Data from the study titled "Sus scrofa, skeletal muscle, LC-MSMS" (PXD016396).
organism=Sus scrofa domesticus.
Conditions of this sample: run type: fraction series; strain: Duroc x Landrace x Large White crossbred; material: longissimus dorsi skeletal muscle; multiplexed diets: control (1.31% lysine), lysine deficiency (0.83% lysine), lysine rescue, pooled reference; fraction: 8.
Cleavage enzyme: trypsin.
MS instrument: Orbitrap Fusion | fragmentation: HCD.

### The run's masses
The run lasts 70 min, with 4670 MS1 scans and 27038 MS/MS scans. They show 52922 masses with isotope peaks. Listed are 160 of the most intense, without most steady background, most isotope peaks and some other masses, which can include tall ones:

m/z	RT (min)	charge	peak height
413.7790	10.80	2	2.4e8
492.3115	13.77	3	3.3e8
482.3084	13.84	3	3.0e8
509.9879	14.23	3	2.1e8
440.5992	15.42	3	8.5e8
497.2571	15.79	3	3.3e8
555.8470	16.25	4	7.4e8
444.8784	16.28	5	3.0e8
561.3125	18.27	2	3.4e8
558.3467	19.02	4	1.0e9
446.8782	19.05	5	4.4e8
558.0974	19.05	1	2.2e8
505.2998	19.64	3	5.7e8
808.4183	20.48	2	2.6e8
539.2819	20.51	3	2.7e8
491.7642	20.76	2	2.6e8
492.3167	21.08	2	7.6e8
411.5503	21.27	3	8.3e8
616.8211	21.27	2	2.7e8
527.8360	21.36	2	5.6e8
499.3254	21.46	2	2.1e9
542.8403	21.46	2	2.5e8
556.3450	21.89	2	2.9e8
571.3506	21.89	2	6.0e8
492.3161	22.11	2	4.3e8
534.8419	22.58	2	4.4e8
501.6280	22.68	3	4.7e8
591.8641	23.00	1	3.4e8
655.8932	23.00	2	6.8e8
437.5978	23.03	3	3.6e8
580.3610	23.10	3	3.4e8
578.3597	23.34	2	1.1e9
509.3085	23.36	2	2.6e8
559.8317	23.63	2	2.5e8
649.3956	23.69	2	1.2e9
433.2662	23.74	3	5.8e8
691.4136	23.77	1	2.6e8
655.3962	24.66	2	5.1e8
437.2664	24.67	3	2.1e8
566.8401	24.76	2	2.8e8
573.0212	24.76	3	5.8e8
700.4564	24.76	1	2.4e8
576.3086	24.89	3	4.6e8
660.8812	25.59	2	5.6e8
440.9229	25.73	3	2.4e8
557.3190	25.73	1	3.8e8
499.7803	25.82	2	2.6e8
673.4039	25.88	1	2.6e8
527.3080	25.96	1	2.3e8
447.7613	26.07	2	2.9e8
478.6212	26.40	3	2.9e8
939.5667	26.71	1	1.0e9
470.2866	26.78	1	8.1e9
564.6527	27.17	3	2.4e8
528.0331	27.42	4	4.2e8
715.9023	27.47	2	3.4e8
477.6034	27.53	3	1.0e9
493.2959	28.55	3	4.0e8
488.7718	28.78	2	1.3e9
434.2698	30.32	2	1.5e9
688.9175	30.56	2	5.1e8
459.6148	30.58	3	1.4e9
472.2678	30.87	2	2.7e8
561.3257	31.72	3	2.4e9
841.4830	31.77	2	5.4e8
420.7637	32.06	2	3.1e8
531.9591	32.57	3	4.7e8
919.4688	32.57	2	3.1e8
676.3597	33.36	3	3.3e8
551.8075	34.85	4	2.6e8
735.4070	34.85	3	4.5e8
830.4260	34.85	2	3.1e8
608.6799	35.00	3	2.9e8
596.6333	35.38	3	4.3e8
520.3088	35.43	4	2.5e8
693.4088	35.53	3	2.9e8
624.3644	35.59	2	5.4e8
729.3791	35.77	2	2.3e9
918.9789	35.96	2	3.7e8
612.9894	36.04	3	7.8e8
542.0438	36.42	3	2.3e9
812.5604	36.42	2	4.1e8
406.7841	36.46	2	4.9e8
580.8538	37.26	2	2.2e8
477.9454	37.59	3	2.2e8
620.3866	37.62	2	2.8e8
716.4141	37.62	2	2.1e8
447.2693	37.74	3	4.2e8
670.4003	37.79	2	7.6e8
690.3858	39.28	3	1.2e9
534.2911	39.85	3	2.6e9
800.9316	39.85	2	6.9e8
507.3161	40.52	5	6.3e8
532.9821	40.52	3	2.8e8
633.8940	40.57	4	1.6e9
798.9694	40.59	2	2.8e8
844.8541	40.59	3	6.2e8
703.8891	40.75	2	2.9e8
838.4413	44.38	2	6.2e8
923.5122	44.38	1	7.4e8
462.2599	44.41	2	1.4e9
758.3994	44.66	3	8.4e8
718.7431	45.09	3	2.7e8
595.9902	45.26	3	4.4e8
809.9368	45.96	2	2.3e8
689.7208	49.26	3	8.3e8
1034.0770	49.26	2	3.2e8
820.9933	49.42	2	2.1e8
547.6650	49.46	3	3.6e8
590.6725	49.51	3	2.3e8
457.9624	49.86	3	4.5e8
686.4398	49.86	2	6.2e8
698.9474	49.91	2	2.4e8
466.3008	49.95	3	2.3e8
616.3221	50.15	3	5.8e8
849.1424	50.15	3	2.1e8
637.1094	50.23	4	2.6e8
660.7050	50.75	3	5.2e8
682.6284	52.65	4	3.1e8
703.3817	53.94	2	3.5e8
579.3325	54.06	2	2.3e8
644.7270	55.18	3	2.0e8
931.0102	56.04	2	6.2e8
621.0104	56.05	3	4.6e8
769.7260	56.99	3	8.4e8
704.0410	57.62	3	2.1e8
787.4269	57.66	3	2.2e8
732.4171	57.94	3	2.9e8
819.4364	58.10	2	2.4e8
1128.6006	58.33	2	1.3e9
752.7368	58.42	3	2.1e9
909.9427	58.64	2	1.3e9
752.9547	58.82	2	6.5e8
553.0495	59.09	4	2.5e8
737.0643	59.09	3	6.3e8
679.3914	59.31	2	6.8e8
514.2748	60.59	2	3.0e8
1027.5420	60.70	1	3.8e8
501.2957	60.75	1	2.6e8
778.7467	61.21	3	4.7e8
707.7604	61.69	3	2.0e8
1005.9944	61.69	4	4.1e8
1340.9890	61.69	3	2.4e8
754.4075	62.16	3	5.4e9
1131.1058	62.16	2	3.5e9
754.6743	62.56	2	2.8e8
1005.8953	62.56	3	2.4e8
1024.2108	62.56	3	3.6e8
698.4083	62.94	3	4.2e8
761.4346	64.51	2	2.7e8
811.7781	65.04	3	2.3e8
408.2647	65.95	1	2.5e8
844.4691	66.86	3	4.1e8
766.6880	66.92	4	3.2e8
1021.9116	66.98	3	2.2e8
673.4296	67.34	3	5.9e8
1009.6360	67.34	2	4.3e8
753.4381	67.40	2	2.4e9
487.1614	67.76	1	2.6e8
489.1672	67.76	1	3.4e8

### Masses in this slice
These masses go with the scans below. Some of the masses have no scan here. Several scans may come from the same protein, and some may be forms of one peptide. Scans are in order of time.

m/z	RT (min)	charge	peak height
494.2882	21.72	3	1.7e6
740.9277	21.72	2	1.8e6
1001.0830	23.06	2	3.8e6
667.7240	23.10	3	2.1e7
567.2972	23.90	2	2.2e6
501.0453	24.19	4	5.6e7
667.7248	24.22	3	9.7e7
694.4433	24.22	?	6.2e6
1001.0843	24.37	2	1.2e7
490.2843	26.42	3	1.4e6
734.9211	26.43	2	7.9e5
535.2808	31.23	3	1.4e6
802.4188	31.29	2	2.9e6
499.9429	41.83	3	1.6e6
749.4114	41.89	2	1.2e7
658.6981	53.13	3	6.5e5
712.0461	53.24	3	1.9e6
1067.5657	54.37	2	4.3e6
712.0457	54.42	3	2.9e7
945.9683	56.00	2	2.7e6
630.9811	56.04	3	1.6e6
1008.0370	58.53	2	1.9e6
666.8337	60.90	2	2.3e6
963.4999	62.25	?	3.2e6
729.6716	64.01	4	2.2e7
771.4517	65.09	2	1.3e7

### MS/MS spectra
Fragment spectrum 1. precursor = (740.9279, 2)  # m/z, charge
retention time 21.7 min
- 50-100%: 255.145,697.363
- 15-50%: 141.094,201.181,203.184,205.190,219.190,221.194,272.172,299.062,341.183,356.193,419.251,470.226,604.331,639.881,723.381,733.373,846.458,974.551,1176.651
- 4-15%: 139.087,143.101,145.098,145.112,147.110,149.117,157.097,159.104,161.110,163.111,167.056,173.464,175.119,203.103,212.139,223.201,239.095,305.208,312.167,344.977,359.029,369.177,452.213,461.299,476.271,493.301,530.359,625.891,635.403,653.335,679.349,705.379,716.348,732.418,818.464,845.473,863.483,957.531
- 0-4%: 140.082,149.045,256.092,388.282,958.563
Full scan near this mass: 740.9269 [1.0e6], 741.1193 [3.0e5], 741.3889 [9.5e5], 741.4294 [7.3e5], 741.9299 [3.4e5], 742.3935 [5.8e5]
Rank 1: [iTRAQ8plex]-NGQEIK[iTRAQ8plex]PS
Conf.: 98%
Lower-ranked matches: none
Protein: Myosin-binding protein C, fast-type (MYBPC2, A0A5G2QJC1)
Fragment ions:
  203.10 y2
  419.25 b1
  476.27 b2
  604.33 b3
  635.40 y3
  639.88 b6^2
  705.38 a4
  716.35 b4-NH3
  732.42 prec-NH3^2
  733.37 b4
  818.46 a5
  846.46 b5

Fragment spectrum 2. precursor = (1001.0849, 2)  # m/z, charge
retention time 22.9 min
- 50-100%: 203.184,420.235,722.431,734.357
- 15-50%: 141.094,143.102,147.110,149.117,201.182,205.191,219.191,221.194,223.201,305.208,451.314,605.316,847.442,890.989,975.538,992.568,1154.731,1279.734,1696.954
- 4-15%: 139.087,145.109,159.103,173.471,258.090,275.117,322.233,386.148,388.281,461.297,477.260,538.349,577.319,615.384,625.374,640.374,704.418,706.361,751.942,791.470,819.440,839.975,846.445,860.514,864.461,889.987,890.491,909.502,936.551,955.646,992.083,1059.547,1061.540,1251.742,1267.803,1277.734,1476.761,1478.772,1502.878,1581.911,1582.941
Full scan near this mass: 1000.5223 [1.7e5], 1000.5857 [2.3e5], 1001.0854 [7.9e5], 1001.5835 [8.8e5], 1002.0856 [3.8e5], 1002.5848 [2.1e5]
Rank 1: [iTRAQ8plex]-N[Deamidated]GQEIK[iTRAQ8plex]PSSK[iTRAQ8plex]
Conf.: 99%
Lower-ranked matches: none
Protein: Myosin-binding protein C, fast-type (MYBPC2, A0A5G2QJC1)
Fragment ions:
  420.24 b1
  451.31 y1
  477.26 b2
  538.35 y2
  577.32 a3
  605.32 b3
  625.37 y3
  640.37 b6^2
  704.42 y4-H2O
  706.36 a4
  722.43 y4
  734.36 b4
  791.47 y9^2
  847.44 b5
  992.08 prec-H2O^2
  992.57 prec-NH3^2
  1154.73 y5
  1251.74 a6
  1267.80 y6
  1279.73 b6
  1581.91 y9

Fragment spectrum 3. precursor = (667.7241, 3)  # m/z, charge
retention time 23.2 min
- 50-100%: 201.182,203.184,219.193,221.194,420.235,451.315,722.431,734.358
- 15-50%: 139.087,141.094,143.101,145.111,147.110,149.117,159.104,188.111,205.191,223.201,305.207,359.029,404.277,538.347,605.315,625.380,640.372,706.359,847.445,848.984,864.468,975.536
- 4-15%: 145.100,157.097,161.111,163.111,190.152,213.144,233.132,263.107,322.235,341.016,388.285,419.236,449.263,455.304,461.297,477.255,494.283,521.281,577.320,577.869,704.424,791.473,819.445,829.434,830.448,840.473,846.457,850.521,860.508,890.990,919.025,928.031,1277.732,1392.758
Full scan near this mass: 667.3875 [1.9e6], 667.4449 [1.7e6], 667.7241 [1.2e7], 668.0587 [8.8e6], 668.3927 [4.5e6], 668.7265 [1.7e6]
Same neutral mass as scan 2, at another charge and at about the same time. The peaks in common include scan 2's b4, b5, b6^2, y1, y2, y3, y4 and y9^2.
Rank 1: [iTRAQ8plex]-N[Deamidated]GQEIK[iTRAQ8plex]PSSK[iTRAQ8plex]
Conf.: 99%
Lower-ranked matches: none
Protein: Myosin-binding protein C, fast-type (MYBPC2, A0A5G2QJC1)
Fragment ions:
  420.24 b1
  449.26 a2
  451.32 y1
  477.26 b2
  538.35 y2
  577.32 a3
  577.87 y5^2
  605.32 b3
  625.38 y3
  640.37 b6^2
  704.42 y4-H2O
  706.36 a4
  722.43 y4
  734.36 b4
  791.47 y9^2
  819.45 a5
  829.43 b5-H2O
  847.45 b5

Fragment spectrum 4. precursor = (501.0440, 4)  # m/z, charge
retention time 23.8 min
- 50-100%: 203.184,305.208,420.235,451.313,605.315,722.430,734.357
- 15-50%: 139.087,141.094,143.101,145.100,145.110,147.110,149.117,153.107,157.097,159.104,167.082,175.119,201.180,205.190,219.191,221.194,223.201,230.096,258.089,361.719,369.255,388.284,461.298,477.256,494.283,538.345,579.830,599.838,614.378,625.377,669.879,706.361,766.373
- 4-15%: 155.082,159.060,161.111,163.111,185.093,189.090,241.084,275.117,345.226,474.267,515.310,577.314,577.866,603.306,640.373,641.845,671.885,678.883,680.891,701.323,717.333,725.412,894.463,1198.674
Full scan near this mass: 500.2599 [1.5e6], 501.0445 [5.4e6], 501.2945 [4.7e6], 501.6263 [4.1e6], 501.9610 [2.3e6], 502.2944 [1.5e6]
Same neutral mass as scan 3, in a different charge state. Recurring here: that scan's b3, b4, b6^2, y1, y2, y3, y4 and y5^2.
Rank 1: [iTRAQ8plex]-N[Deamidated]GQEIK[iTRAQ8plex]PSSK[iTRAQ8plex]
Conf.: 99%
Lower-ranked matches: none
Protein: Myosin-binding protein C, fast-type (MYBPC2, A0A5G2QJC1)
Fragment ions:
  305.21 tag ion
  361.72 y4^2
  420.24 b1
  451.31 y1
  477.26 b2
  538.35 y2
  577.31 a3
  577.87 y5^2
  605.32 b3
  625.38 y3
  640.37 b6^2
  706.36 a4
  717.33 b4-NH3
  722.43 y4
  734.36 b4

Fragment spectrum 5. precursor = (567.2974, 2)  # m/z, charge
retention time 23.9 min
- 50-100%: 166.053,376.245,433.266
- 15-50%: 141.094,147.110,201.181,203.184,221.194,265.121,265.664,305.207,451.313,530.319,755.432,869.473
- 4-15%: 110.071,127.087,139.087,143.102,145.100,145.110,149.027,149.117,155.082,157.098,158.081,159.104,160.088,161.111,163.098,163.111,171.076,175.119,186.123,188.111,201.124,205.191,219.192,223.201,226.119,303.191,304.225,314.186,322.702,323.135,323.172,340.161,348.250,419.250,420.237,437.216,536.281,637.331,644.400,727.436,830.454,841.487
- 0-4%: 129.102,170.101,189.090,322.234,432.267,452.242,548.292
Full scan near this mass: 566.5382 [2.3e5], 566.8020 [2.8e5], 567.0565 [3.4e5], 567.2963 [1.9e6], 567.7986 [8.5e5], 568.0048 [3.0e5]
Rank 1: [iTRAQ8plex]-AGPPQNVM[Oxidation]
Conf.: 99%
Lower-ranked matches: none
Protein: Myosin-binding protein C, fast-type (MYBPC2, A0A5G2QJC1)
Fragment ions:
  166.05 y1
  201.12 y2-CH4SO
  265.12 y2
  323.17 internal PPQ
  340.16 internal PQN
  348.25 a1
  376.25 b1
  433.27 b2
  437.22 internal PPQN
  530.32 b3
  536.28 internal PPQNV
  637.33 y6-CH4SO
  727.44 a5
  755.43 b5
  869.47 b6

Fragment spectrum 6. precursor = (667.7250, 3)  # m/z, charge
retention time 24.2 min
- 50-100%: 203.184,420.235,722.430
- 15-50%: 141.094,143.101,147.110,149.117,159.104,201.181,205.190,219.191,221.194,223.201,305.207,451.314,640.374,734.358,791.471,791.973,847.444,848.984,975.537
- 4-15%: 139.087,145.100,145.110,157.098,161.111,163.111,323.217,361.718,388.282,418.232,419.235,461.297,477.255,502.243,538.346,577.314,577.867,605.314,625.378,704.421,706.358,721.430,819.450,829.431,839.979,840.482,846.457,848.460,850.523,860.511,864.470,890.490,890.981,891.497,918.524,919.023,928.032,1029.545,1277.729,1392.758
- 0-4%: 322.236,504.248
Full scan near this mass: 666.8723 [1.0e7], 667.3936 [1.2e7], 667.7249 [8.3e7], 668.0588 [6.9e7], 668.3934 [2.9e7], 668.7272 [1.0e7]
The same neutral mass as scan 2, in a different charge state. Recurring here: that scan's b4, b5, b6^2, y1, y2, y3, y4 and y9^2.
Rank 1: [iTRAQ8plex]-N[Deamidated]GQEIK[iTRAQ8plex]PSSK[iTRAQ8plex]
Conf.: 99%
Lower-ranked matches: none
Protein: Myosin-binding protein C, fast-type (MYBPC2, A0A5G2QJC1)
Fragment ions:
  361.72 y4^2
  420.24 b1
  451.31 y1
  477.26 b2
  538.35 y2
  577.31 a3
  577.87 y5^2
  605.31 b3
  625.38 y3
  640.37 b6^2
  704.42 y4-H2O
  706.36 a4
  722.43 y4
  734.36 b4
  791.47 y9^2
  791.97 y9^2+i
  819.45 a5
  829.43 b5-H2O
  847.44 b5

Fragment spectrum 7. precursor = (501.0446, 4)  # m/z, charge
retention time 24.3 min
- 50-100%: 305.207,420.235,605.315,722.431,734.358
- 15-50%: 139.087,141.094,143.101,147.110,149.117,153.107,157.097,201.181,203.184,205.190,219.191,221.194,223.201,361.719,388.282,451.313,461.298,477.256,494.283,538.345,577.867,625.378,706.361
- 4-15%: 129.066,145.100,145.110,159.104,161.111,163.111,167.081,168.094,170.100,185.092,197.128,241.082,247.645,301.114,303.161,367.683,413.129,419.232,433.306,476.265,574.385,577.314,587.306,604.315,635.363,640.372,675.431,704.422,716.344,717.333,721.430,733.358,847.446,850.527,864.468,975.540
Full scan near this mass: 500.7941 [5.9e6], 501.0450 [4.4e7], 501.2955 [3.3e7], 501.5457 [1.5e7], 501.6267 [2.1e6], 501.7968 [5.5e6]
The same neutral mass as scan 3, at another charge. Shared peaks include that scan's b4, b5, b6^2, y1, y2, y3, y4 and y5^2.
Rank 1: [iTRAQ8plex]-N[Deamidated]GQEIK[iTRAQ8plex]PSSK[iTRAQ8plex]
Conf.: 99%
Lower-ranked matches: none
Protein: Myosin-binding protein C, fast-type (MYBPC2, A0A5G2QJC1)
Fragment ions:
  157.10 internal PS-CO
  167.08 internal PS-H2O
  185.09 internal PS
  361.72 y4^2
  420.24 b1
  433.31 y1-H2O
  451.31 y1
  477.26 b2
  538.35 y2
  577.87 y5^2
  587.31 b3-H2O
  605.32 b3
  625.38 y3
  640.37 b6^2
  675.43 internal EIK[iTRAQ8plex]
  704.42 y4-H2O
  706.36 a4
  716.34 b4-H2O
  717.33 b4-NH3
  722.43 y4
  734.36 b4
  847.45 b5

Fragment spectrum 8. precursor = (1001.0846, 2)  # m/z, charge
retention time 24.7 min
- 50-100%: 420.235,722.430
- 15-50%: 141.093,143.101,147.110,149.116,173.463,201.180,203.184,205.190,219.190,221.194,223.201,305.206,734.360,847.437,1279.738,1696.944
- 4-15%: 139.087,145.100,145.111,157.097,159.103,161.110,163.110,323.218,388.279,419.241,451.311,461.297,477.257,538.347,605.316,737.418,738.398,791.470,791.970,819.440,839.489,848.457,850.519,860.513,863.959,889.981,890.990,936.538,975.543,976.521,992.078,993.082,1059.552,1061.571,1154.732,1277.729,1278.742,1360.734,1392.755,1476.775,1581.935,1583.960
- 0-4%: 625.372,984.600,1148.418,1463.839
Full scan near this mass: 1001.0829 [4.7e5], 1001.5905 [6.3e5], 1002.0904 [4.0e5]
Same precursor as scan 2, but 2 min later. Recurring here: that scan's b6, y1, y2, y3, y4, y5, y9 and y9^2.
Rank 1: [iTRAQ8plex]-N[Deamidated]GQEIK[iTRAQ8plex]PSSK[iTRAQ8plex]
Conf.: 99%
Lower-ranked matches: none
Protein: Myosin-binding protein C, fast-type (MYBPC2, A0A5G2QJC1)
Fragment ions:
  420.24 b1
  451.31 y1
  477.26 b2
  538.35 y2
  605.32 b3
  625.37 y3
  722.43 y4
  734.36 b4
  791.47 y9^2
  791.97 y9^2+i
  819.44 a5
  847.44 b5
  992.08 prec-H2O^2
  1154.73 y5
  1279.74 b6
  1463.84 b8
  1581.94 y9

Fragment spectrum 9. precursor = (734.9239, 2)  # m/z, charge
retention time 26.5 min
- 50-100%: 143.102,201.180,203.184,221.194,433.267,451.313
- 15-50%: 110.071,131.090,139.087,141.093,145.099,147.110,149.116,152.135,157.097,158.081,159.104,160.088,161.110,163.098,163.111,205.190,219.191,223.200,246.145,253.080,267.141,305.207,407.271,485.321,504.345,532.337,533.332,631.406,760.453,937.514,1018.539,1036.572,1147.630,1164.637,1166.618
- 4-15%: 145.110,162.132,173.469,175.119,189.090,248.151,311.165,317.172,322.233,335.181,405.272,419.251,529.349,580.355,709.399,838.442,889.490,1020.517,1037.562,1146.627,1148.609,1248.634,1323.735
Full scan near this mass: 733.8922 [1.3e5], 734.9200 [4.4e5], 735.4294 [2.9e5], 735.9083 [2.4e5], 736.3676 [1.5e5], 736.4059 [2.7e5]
Rank 1: [iTRAQ8plex]-QVVEEEK[iTRAQ8plex]
Conf.: 99%
Lower-ranked matches: none
Protein: Myosin-binding protein C, fast-type (MYBPC2, A0A5G2QJC1)
Fragment ions:
  405.27 a1
  433.27 b1
  451.31 y1
  504.35 a2
  532.34 b2
  580.36 y2
  631.41 b3
  709.40 y3
  760.45 b4
  838.44 y4
  889.49 b5
  937.51 y5
  1018.54 b6
  1036.57 y6

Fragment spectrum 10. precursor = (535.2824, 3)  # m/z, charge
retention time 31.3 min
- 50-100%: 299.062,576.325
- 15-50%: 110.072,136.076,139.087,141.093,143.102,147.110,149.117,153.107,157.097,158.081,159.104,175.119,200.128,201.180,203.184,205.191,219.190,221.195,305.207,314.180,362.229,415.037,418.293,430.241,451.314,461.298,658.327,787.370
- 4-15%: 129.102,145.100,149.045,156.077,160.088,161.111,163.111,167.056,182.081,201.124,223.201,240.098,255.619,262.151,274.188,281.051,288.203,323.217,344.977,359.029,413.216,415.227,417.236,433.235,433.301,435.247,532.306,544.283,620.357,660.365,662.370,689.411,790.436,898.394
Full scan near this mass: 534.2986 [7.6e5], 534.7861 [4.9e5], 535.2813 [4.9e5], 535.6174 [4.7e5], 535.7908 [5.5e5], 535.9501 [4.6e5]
Rank 1: [iTRAQ8plex]-GVDLQENNPASR
Conf.: 99%
Lower-ranked matches: none
Protein: small monomeric GTPase (A0A8D1DR76)
Fragment ions:
  175.12 y1
  262.15 y2
  362.23 b1
  413.22 y4-NH3
  430.24 y4
  433.30 a2
  461.30 b2
  544.28 y5
  576.33 b3
  658.33 y6
  689.41 b4
  787.37 y7
  898.39 y8-NH3

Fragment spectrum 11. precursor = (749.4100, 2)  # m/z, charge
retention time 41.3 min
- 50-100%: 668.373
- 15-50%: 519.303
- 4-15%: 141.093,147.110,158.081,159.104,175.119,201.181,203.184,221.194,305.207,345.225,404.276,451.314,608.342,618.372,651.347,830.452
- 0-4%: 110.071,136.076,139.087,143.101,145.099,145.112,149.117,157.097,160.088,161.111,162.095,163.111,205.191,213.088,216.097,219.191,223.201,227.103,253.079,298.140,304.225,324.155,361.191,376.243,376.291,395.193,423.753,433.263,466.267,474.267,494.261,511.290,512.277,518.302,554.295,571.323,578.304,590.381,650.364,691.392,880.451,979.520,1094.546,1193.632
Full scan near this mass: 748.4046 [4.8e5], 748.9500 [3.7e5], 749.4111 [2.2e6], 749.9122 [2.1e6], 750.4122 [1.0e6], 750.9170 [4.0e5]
Rank 1: [iTRAQ8plex]-VDVPDPPEAVR
Conf.: 99%
Lower-ranked matches: none
Protein: Myosin-binding protein C, fast-type (MYBPC2, A0A5G2QJC1)
Fragment ions:
  175.12 y1
  213.09 internal PD
  227.10 internal PE
  298.14 internal PEA
  324.16 internal PPE
  345.23 y3
  376.29 a1
  395.19 internal PPEA
  404.28 b1
  474.27 y4
  494.26 internal PPEAV
  519.30 b2
  554.30 y5-NH3
  571.32 y5
  590.38 a3
  618.37 b3
  650.36 y6-H2O
  651.35 y6-NH3
  668.37 y6
  830.45 b5
  880.45 y8
  979.52 y9
  1094.55 y10

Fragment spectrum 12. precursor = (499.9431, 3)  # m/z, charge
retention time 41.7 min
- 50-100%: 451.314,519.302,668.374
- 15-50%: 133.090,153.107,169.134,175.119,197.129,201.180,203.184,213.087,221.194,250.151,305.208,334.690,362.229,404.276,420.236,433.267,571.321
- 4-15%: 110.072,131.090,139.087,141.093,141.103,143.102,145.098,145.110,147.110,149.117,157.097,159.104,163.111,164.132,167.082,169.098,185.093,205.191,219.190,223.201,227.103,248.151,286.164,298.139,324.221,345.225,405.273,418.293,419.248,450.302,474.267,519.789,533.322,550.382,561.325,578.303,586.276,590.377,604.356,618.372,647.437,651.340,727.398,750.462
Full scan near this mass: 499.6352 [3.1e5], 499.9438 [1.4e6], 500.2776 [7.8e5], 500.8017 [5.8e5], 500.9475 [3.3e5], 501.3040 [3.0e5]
Same neutral mass as scan 11, in a different charge state and at about the same time. The peaks in common include that scan's b3, y1, y3, y4, y5 and y6.
Rank 1: [iTRAQ8plex]-VDVPDPPEAVR
Conf.: 99%
Lower-ranked matches: none
Protein: Myosin-binding protein C, fast-type (MYBPC2, A0A5G2QJC1)
Fragment ions:
  175.12 y1
  286.16 y5^2
  298.14 internal PEA
  334.69 y6^2
  345.23 y3
  474.27 y4
  571.32 y5
  590.38 a3
  618.37 b3
  668.37 y6

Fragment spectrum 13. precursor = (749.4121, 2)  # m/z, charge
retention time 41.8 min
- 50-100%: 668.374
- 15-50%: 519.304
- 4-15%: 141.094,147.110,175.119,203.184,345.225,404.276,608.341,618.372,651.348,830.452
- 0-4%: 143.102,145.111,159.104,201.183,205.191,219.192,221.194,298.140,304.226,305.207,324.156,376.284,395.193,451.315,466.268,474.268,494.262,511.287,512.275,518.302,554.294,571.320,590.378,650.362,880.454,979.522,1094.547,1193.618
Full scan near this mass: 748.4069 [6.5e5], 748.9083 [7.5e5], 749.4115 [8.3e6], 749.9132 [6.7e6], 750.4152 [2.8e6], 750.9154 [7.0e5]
Same neutral mass as scan 12, in a different charge state and at about the same time. Shared peaks include that scan's b3, y1, y3, y4, y5 and y6.
Rank 1: [iTRAQ8plex]-VDVPDPPEAVR
Conf.: 99%
Lower-ranked matches: none
Protein: Myosin-binding protein C, fast-type (MYBPC2, A0A5G2QJC1)
Fragment ions:
  175.12 y1
  298.14 internal PEA
  324.16 internal PPE
  345.23 y3
  376.28 a1
  395.19 internal PPEA
  404.28 b1
  474.27 y4
  494.26 internal PPEAV
  519.30 b2
  554.29 y5-NH3
  571.32 y5
  590.38 a3
  618.37 b3
  650.36 y6-H2O
  651.35 y6-NH3
  668.37 y6
  830.45 b5
  880.45 y8
  979.52 y9
  1094.55 y10

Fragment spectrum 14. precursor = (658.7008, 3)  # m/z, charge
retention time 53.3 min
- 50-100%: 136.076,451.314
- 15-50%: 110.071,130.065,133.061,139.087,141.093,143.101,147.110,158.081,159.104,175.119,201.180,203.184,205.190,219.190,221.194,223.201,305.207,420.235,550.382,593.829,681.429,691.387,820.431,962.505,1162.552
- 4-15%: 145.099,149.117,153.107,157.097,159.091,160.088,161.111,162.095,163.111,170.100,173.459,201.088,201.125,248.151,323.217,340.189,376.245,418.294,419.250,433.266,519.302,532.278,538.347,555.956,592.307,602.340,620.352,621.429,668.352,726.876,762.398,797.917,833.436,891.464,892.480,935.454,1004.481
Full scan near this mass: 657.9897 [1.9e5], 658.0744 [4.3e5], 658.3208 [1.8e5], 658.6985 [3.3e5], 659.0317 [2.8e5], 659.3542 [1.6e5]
Rank 1: [iTRAQ8plex]-TLADDAAYEVAVK[iTRAQ8plex]
Conf.: 98%
Lower-ranked matches: none
Protein: Myosin-binding protein C, fast-type (MYBPC2, A0A5G2QJC1)
Fragment ions:
  136.08 immonium Y
  451.31 y1
  550.38 y2
  621.43 y3
  820.43 b5
  891.46 b6
  962.51 b7

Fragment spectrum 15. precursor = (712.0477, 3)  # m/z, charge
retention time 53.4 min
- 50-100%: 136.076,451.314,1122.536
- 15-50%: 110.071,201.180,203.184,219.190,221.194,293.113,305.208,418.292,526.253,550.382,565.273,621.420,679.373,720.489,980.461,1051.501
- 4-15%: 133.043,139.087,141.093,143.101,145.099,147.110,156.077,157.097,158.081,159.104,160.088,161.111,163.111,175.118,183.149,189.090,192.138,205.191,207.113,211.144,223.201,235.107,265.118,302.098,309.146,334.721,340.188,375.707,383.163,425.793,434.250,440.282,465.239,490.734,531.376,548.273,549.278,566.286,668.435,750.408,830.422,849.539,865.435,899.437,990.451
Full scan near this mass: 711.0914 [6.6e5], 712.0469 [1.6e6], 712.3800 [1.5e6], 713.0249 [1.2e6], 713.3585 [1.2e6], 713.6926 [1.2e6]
Relative to scan 14, this peptide measures about 160.04 Da heavier. Recurring here: scan 14's y1, y2 and y3. Moved by the same mass: that scan's b5 to 980.46 (b6 here), b6 to 1051.50 (b7 here), b7 to 1122.54 (b8 here).
Rank 1: [iTRAQ8plex]-C[Carbamidomethyl]TLADDAAYEVAVK[iTRAQ8plex]
Conf.: 99%
Lower-ranked matches: none
Protein: Myosin-binding protein C, fast-type (MYBPC2, A0A5G2QJC1)
Fragment ions:
  133.04 immonium C(cam)
  136.08 immonium Y
  207.11 internal AY-CO
  235.11 internal AY
  265.12 internal YE-CO
  293.11 internal YE
  302.10 internal ADD
  451.31 y1
  465.24 b1
  548.27 b2-H2O
  550.38 y2
  566.29 b2
  621.42 y3
  679.37 b3
  720.49 y4
  750.41 b4
  849.54 y5
  865.44 b5
  980.46 b6
  1051.50 b7
  1122.54 b8

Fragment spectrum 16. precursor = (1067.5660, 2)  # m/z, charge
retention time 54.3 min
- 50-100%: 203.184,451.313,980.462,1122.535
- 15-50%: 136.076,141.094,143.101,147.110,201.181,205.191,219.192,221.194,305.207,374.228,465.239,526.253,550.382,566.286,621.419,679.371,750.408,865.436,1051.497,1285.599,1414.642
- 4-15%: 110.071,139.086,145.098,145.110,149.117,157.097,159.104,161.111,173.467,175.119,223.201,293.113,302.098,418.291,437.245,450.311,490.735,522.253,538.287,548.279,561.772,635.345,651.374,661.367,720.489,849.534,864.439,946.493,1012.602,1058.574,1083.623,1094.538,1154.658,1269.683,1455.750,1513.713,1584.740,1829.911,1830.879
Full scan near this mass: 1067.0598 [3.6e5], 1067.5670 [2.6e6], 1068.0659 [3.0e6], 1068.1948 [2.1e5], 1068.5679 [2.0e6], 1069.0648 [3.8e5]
Same neutral mass as scan 15, in a different charge state. Recurring here: that scan's b6, b7, b8, y1, y2, y3, y4 and y5.
Rank 1: [iTRAQ8plex]-C[Carbamidomethyl]TLADDAAYEVAVK[iTRAQ8plex]
Conf.: 99%
Lower-ranked matches: none
Protein: Myosin-binding protein C, fast-type (MYBPC2, A0A5G2QJC1)
Fragment ions:
  136.08 immonium Y
  293.11 internal YE
  302.10 internal ADD
  437.25 a1
  451.31 y1
  465.24 b1
  538.29 a2
  548.28 b2-H2O
  550.38 y2
  566.29 b2
  621.42 y3
  635.35 y9^2
  651.37 a3
  661.37 b3-H2O
  679.37 b3
  720.49 y4
  750.41 b4
  849.53 y5
  865.44 b5
  980.46 b6
  1012.60 y6
  1051.50 b7
  1058.57 prec-H2O^2
  1083.62 y7
  1094.54 a8
  1122.54 b8
  1154.66 y8
  1269.68 y9
  1285.60 b9
  1414.64 b10
  1455.75 y11
  1513.71 b11
  1584.74 b12

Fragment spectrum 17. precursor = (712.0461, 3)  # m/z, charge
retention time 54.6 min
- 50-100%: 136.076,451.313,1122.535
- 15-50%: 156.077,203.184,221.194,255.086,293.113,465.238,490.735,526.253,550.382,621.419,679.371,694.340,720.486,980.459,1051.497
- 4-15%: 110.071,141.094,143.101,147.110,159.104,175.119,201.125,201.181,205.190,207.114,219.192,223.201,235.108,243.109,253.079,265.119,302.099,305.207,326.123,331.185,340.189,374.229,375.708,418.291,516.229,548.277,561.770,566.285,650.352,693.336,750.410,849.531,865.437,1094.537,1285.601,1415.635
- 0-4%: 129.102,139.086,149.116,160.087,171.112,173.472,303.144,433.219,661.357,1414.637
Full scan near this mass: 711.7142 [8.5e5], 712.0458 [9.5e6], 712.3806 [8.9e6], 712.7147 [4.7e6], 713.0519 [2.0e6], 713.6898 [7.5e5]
The same neutral mass as scan 16, at another charge and at about the same time. Recurring here: scan 16's b8, b9, b10, y1, y2, y3, y4 and y5.
Rank 1: [iTRAQ8plex]-C[Carbamidomethyl]TLADDAAYEVAVK[iTRAQ8plex]
Conf.: 99%
Lower-ranked matches: none
Protein: Myosin-binding protein C, fast-type (MYBPC2, A0A5G2QJC1)
Fragment ions:
  136.08 immonium Y
  171.11 internal VA
  207.11 internal AY-CO
  235.11 internal AY
  265.12 internal YE-CO
  293.11 internal YE
  302.10 internal ADD
  451.31 y1
  465.24 b1
  548.28 b2-H2O
  550.38 y2
  566.29 b2
  621.42 y3
  661.36 b3-H2O
  679.37 b3
  720.49 y4
  750.41 b4
  849.53 y5
  865.44 b5
  980.46 b6
  1051.50 b7
  1094.54 a8
  1122.54 b8
  1285.60 b9
  1414.64 b10
  1415.64 b10+i

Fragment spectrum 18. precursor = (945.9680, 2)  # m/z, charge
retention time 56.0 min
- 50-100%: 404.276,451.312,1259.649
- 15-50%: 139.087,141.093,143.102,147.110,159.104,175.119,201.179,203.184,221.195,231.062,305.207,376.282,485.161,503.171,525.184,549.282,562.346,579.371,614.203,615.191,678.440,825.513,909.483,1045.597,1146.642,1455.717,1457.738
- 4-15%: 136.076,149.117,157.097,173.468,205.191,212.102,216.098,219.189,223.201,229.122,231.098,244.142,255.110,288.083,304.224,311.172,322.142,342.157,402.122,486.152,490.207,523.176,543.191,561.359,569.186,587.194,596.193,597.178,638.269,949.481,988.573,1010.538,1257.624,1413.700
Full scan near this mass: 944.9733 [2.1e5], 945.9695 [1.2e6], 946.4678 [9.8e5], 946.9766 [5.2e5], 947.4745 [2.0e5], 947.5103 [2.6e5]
Rank 1: DDGNTEITGYFVQK[iTRAQ8plex]
Conf.: 99%
Lower-ranked matches: none
Protein: Myosin-binding protein C, fast-type (MYBPC2, A0A5G2QJC1)
Fragment ions:
  136.08 immonium Y
  231.06 b2
  288.08 b3
  402.12 b4
  451.31 y1
  485.16 b5-H2O
  486.15 b5-NH3
  503.17 b5
  562.35 y2-NH3
  579.37 y2
  614.20 b6-H2O
  615.19 b6-NH3
  678.44 y3
  825.51 y4
  988.57 y5
  1045.60 y6
  1146.64 y7

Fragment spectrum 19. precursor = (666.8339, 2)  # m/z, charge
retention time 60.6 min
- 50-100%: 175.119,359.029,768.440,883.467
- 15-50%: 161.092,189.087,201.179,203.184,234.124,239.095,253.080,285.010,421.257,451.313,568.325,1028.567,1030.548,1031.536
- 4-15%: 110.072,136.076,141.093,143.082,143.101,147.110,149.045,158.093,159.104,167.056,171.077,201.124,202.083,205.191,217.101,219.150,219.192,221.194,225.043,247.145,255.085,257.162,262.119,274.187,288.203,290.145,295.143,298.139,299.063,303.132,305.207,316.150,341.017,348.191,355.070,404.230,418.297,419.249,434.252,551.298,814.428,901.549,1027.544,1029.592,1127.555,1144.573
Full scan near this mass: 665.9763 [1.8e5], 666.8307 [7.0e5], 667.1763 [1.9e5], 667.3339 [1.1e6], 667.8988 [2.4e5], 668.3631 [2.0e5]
Rank 1: TSNFDTVFFVR
Conf.: 99%
Lower-ranked matches: none
Protein: Myosin-binding protein C, fast-type (MYBPC2, A0A5G2QJC1)
Fragment ions:
  158.09 y1-NH3
  161.09 a2
  171.08 b2-H2O
  175.12 y1
  189.09 b2
  201.12 internal TV
  202.08 internal SN
  219.15 internal VF-CO
  234.12 internal NF-CO
  247.15 internal VF
  257.16 y2-NH3
  262.12 internal NF
  274.19 y2
  295.14 internal FF
  298.14 internal DTV-H2O
  303.13 b3
  316.15 internal DTV
  348.19 internal TVF
  404.23 y3-NH3
  421.26 y3
  551.30 y4-NH3
  568.33 y4
  768.44 y6
  883.47 y7
  1127.56 y9-NH3
  1144.57 y9

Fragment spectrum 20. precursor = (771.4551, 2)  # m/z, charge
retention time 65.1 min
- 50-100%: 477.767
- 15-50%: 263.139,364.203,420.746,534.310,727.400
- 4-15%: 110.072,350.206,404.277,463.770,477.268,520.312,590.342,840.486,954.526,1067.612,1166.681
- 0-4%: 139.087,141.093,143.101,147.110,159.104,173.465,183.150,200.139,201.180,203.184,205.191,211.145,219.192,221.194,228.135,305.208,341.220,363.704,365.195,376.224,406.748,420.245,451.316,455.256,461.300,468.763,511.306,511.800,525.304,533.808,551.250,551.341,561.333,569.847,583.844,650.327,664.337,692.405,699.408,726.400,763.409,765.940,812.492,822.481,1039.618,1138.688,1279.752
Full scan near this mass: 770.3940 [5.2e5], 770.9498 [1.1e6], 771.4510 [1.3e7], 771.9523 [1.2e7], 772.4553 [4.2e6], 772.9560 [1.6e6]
Rank 1: [iTRAQ8plex]-VGEHLNLVIPF
Conf.: 99%
Lower-ranked matches: none
Protein: Myosin-binding protein C, fast-type (MYBPC2, A0A5G2QJC1)
Fragment ions:
  110.07 immonium H
  183.15 internal IP-CO
  200.14 internal LN-CO
  211.15 internal IP
  228.14 internal LN
  263.14 y2
  376.22 y3
  404.28 b1
  420.75 b5^2
  461.30 b2
  468.76 b6-H2O^2
  477.77 b6^2
  525.30 b7-H2O^2
  534.31 b7^2
  583.84 b8^2
  590.34 b3
  699.41 a4
  727.40 b4
  812.49 a5
  822.48 b5-H2O
  840.49 b5
  954.53 b6
  1039.62 a7
  1067.61 b7
  1138.69 a8
  1166.68 b8
  1279.75 b9

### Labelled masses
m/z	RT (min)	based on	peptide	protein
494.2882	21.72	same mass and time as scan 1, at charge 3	[iTRAQ8plex]-NGQEIK[iTRAQ8plex]PS	MYBPC2
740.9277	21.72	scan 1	[iTRAQ8plex]-NGQEIK[iTRAQ8plex]PS	MYBPC2
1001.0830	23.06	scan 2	[iTRAQ8plex]-N[Deamidated]GQEIK[iTRAQ8plex]PSSK[iTRAQ8plex]	MYBPC2
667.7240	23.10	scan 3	[iTRAQ8plex]-N[Deamidated]GQEIK[iTRAQ8plex]PSSK[iTRAQ8plex]	MYBPC2
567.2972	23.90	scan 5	[iTRAQ8plex]-AGPPQNVM[Oxidation]	MYBPC2
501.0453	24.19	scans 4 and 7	[iTRAQ8plex]-N[Deamidated]GQEIK[iTRAQ8plex]PSSK[iTRAQ8plex]	MYBPC2
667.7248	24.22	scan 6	[iTRAQ8plex]-N[Deamidated]GQEIK[iTRAQ8plex]PSSK[iTRAQ8plex]	MYBPC2
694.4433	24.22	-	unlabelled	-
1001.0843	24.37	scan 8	[iTRAQ8plex]-N[Deamidated]GQEIK[iTRAQ8plex]PSSK[iTRAQ8plex]	MYBPC2
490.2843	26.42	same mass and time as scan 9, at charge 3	[iTRAQ8plex]-QVVEEEK[iTRAQ8plex]	MYBPC2
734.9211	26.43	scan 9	[iTRAQ8plex]-QVVEEEK[iTRAQ8plex]	MYBPC2
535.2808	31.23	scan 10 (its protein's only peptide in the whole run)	[iTRAQ8plex]-GVDLQENNPASR	small monomeric GTPase (A0A8D1DR76) (rests on one peptide)
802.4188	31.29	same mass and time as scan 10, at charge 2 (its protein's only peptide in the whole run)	[iTRAQ8plex]-GVDLQENNPASR	small monomeric GTPase (A0A8D1DR76) (rests on one peptide)
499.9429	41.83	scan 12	[iTRAQ8plex]-VDVPDPPEAVR	MYBPC2
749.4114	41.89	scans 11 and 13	[iTRAQ8plex]-VDVPDPPEAVR	MYBPC2
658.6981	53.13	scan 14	[iTRAQ8plex]-TLADDAAYEVAVK[iTRAQ8plex]	MYBPC2
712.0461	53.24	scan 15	[iTRAQ8plex]-C[Carbamidomethyl]TLADDAAYEVAVK[iTRAQ8plex]	MYBPC2
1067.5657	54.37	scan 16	[iTRAQ8plex]-C[Carbamidomethyl]TLADDAAYEVAVK[iTRAQ8plex]	MYBPC2
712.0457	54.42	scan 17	[iTRAQ8plex]-C[Carbamidomethyl]TLADDAAYEVAVK[iTRAQ8plex]	MYBPC2
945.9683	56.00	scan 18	DDGNTEITGYFVQK[iTRAQ8plex]	MYBPC2
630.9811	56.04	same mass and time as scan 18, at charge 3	DDGNTEITGYFVQK[iTRAQ8plex]	MYBPC2
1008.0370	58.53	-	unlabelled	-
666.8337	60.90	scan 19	TSNFDTVFFVR	MYBPC2
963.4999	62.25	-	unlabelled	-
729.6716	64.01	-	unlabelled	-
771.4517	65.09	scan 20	[iTRAQ8plex]-VGEHLNLVIPF	MYBPC2

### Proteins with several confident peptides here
- Scans 1, 2, 3, 4, 5, 6, 7, 8, 9, 11, 12, 13, 14, 15, 16, 17, 18, 19 and 20: 10 peptides of Myosin-binding protein C, fast-type (MYBPC2, A0A5G2QJC1). These scans cover residues 293-299, 392-401, 418-431, 736-746, 954-964, 990-1000, 1033-1040 and 1058-1071 of its 1290 residues.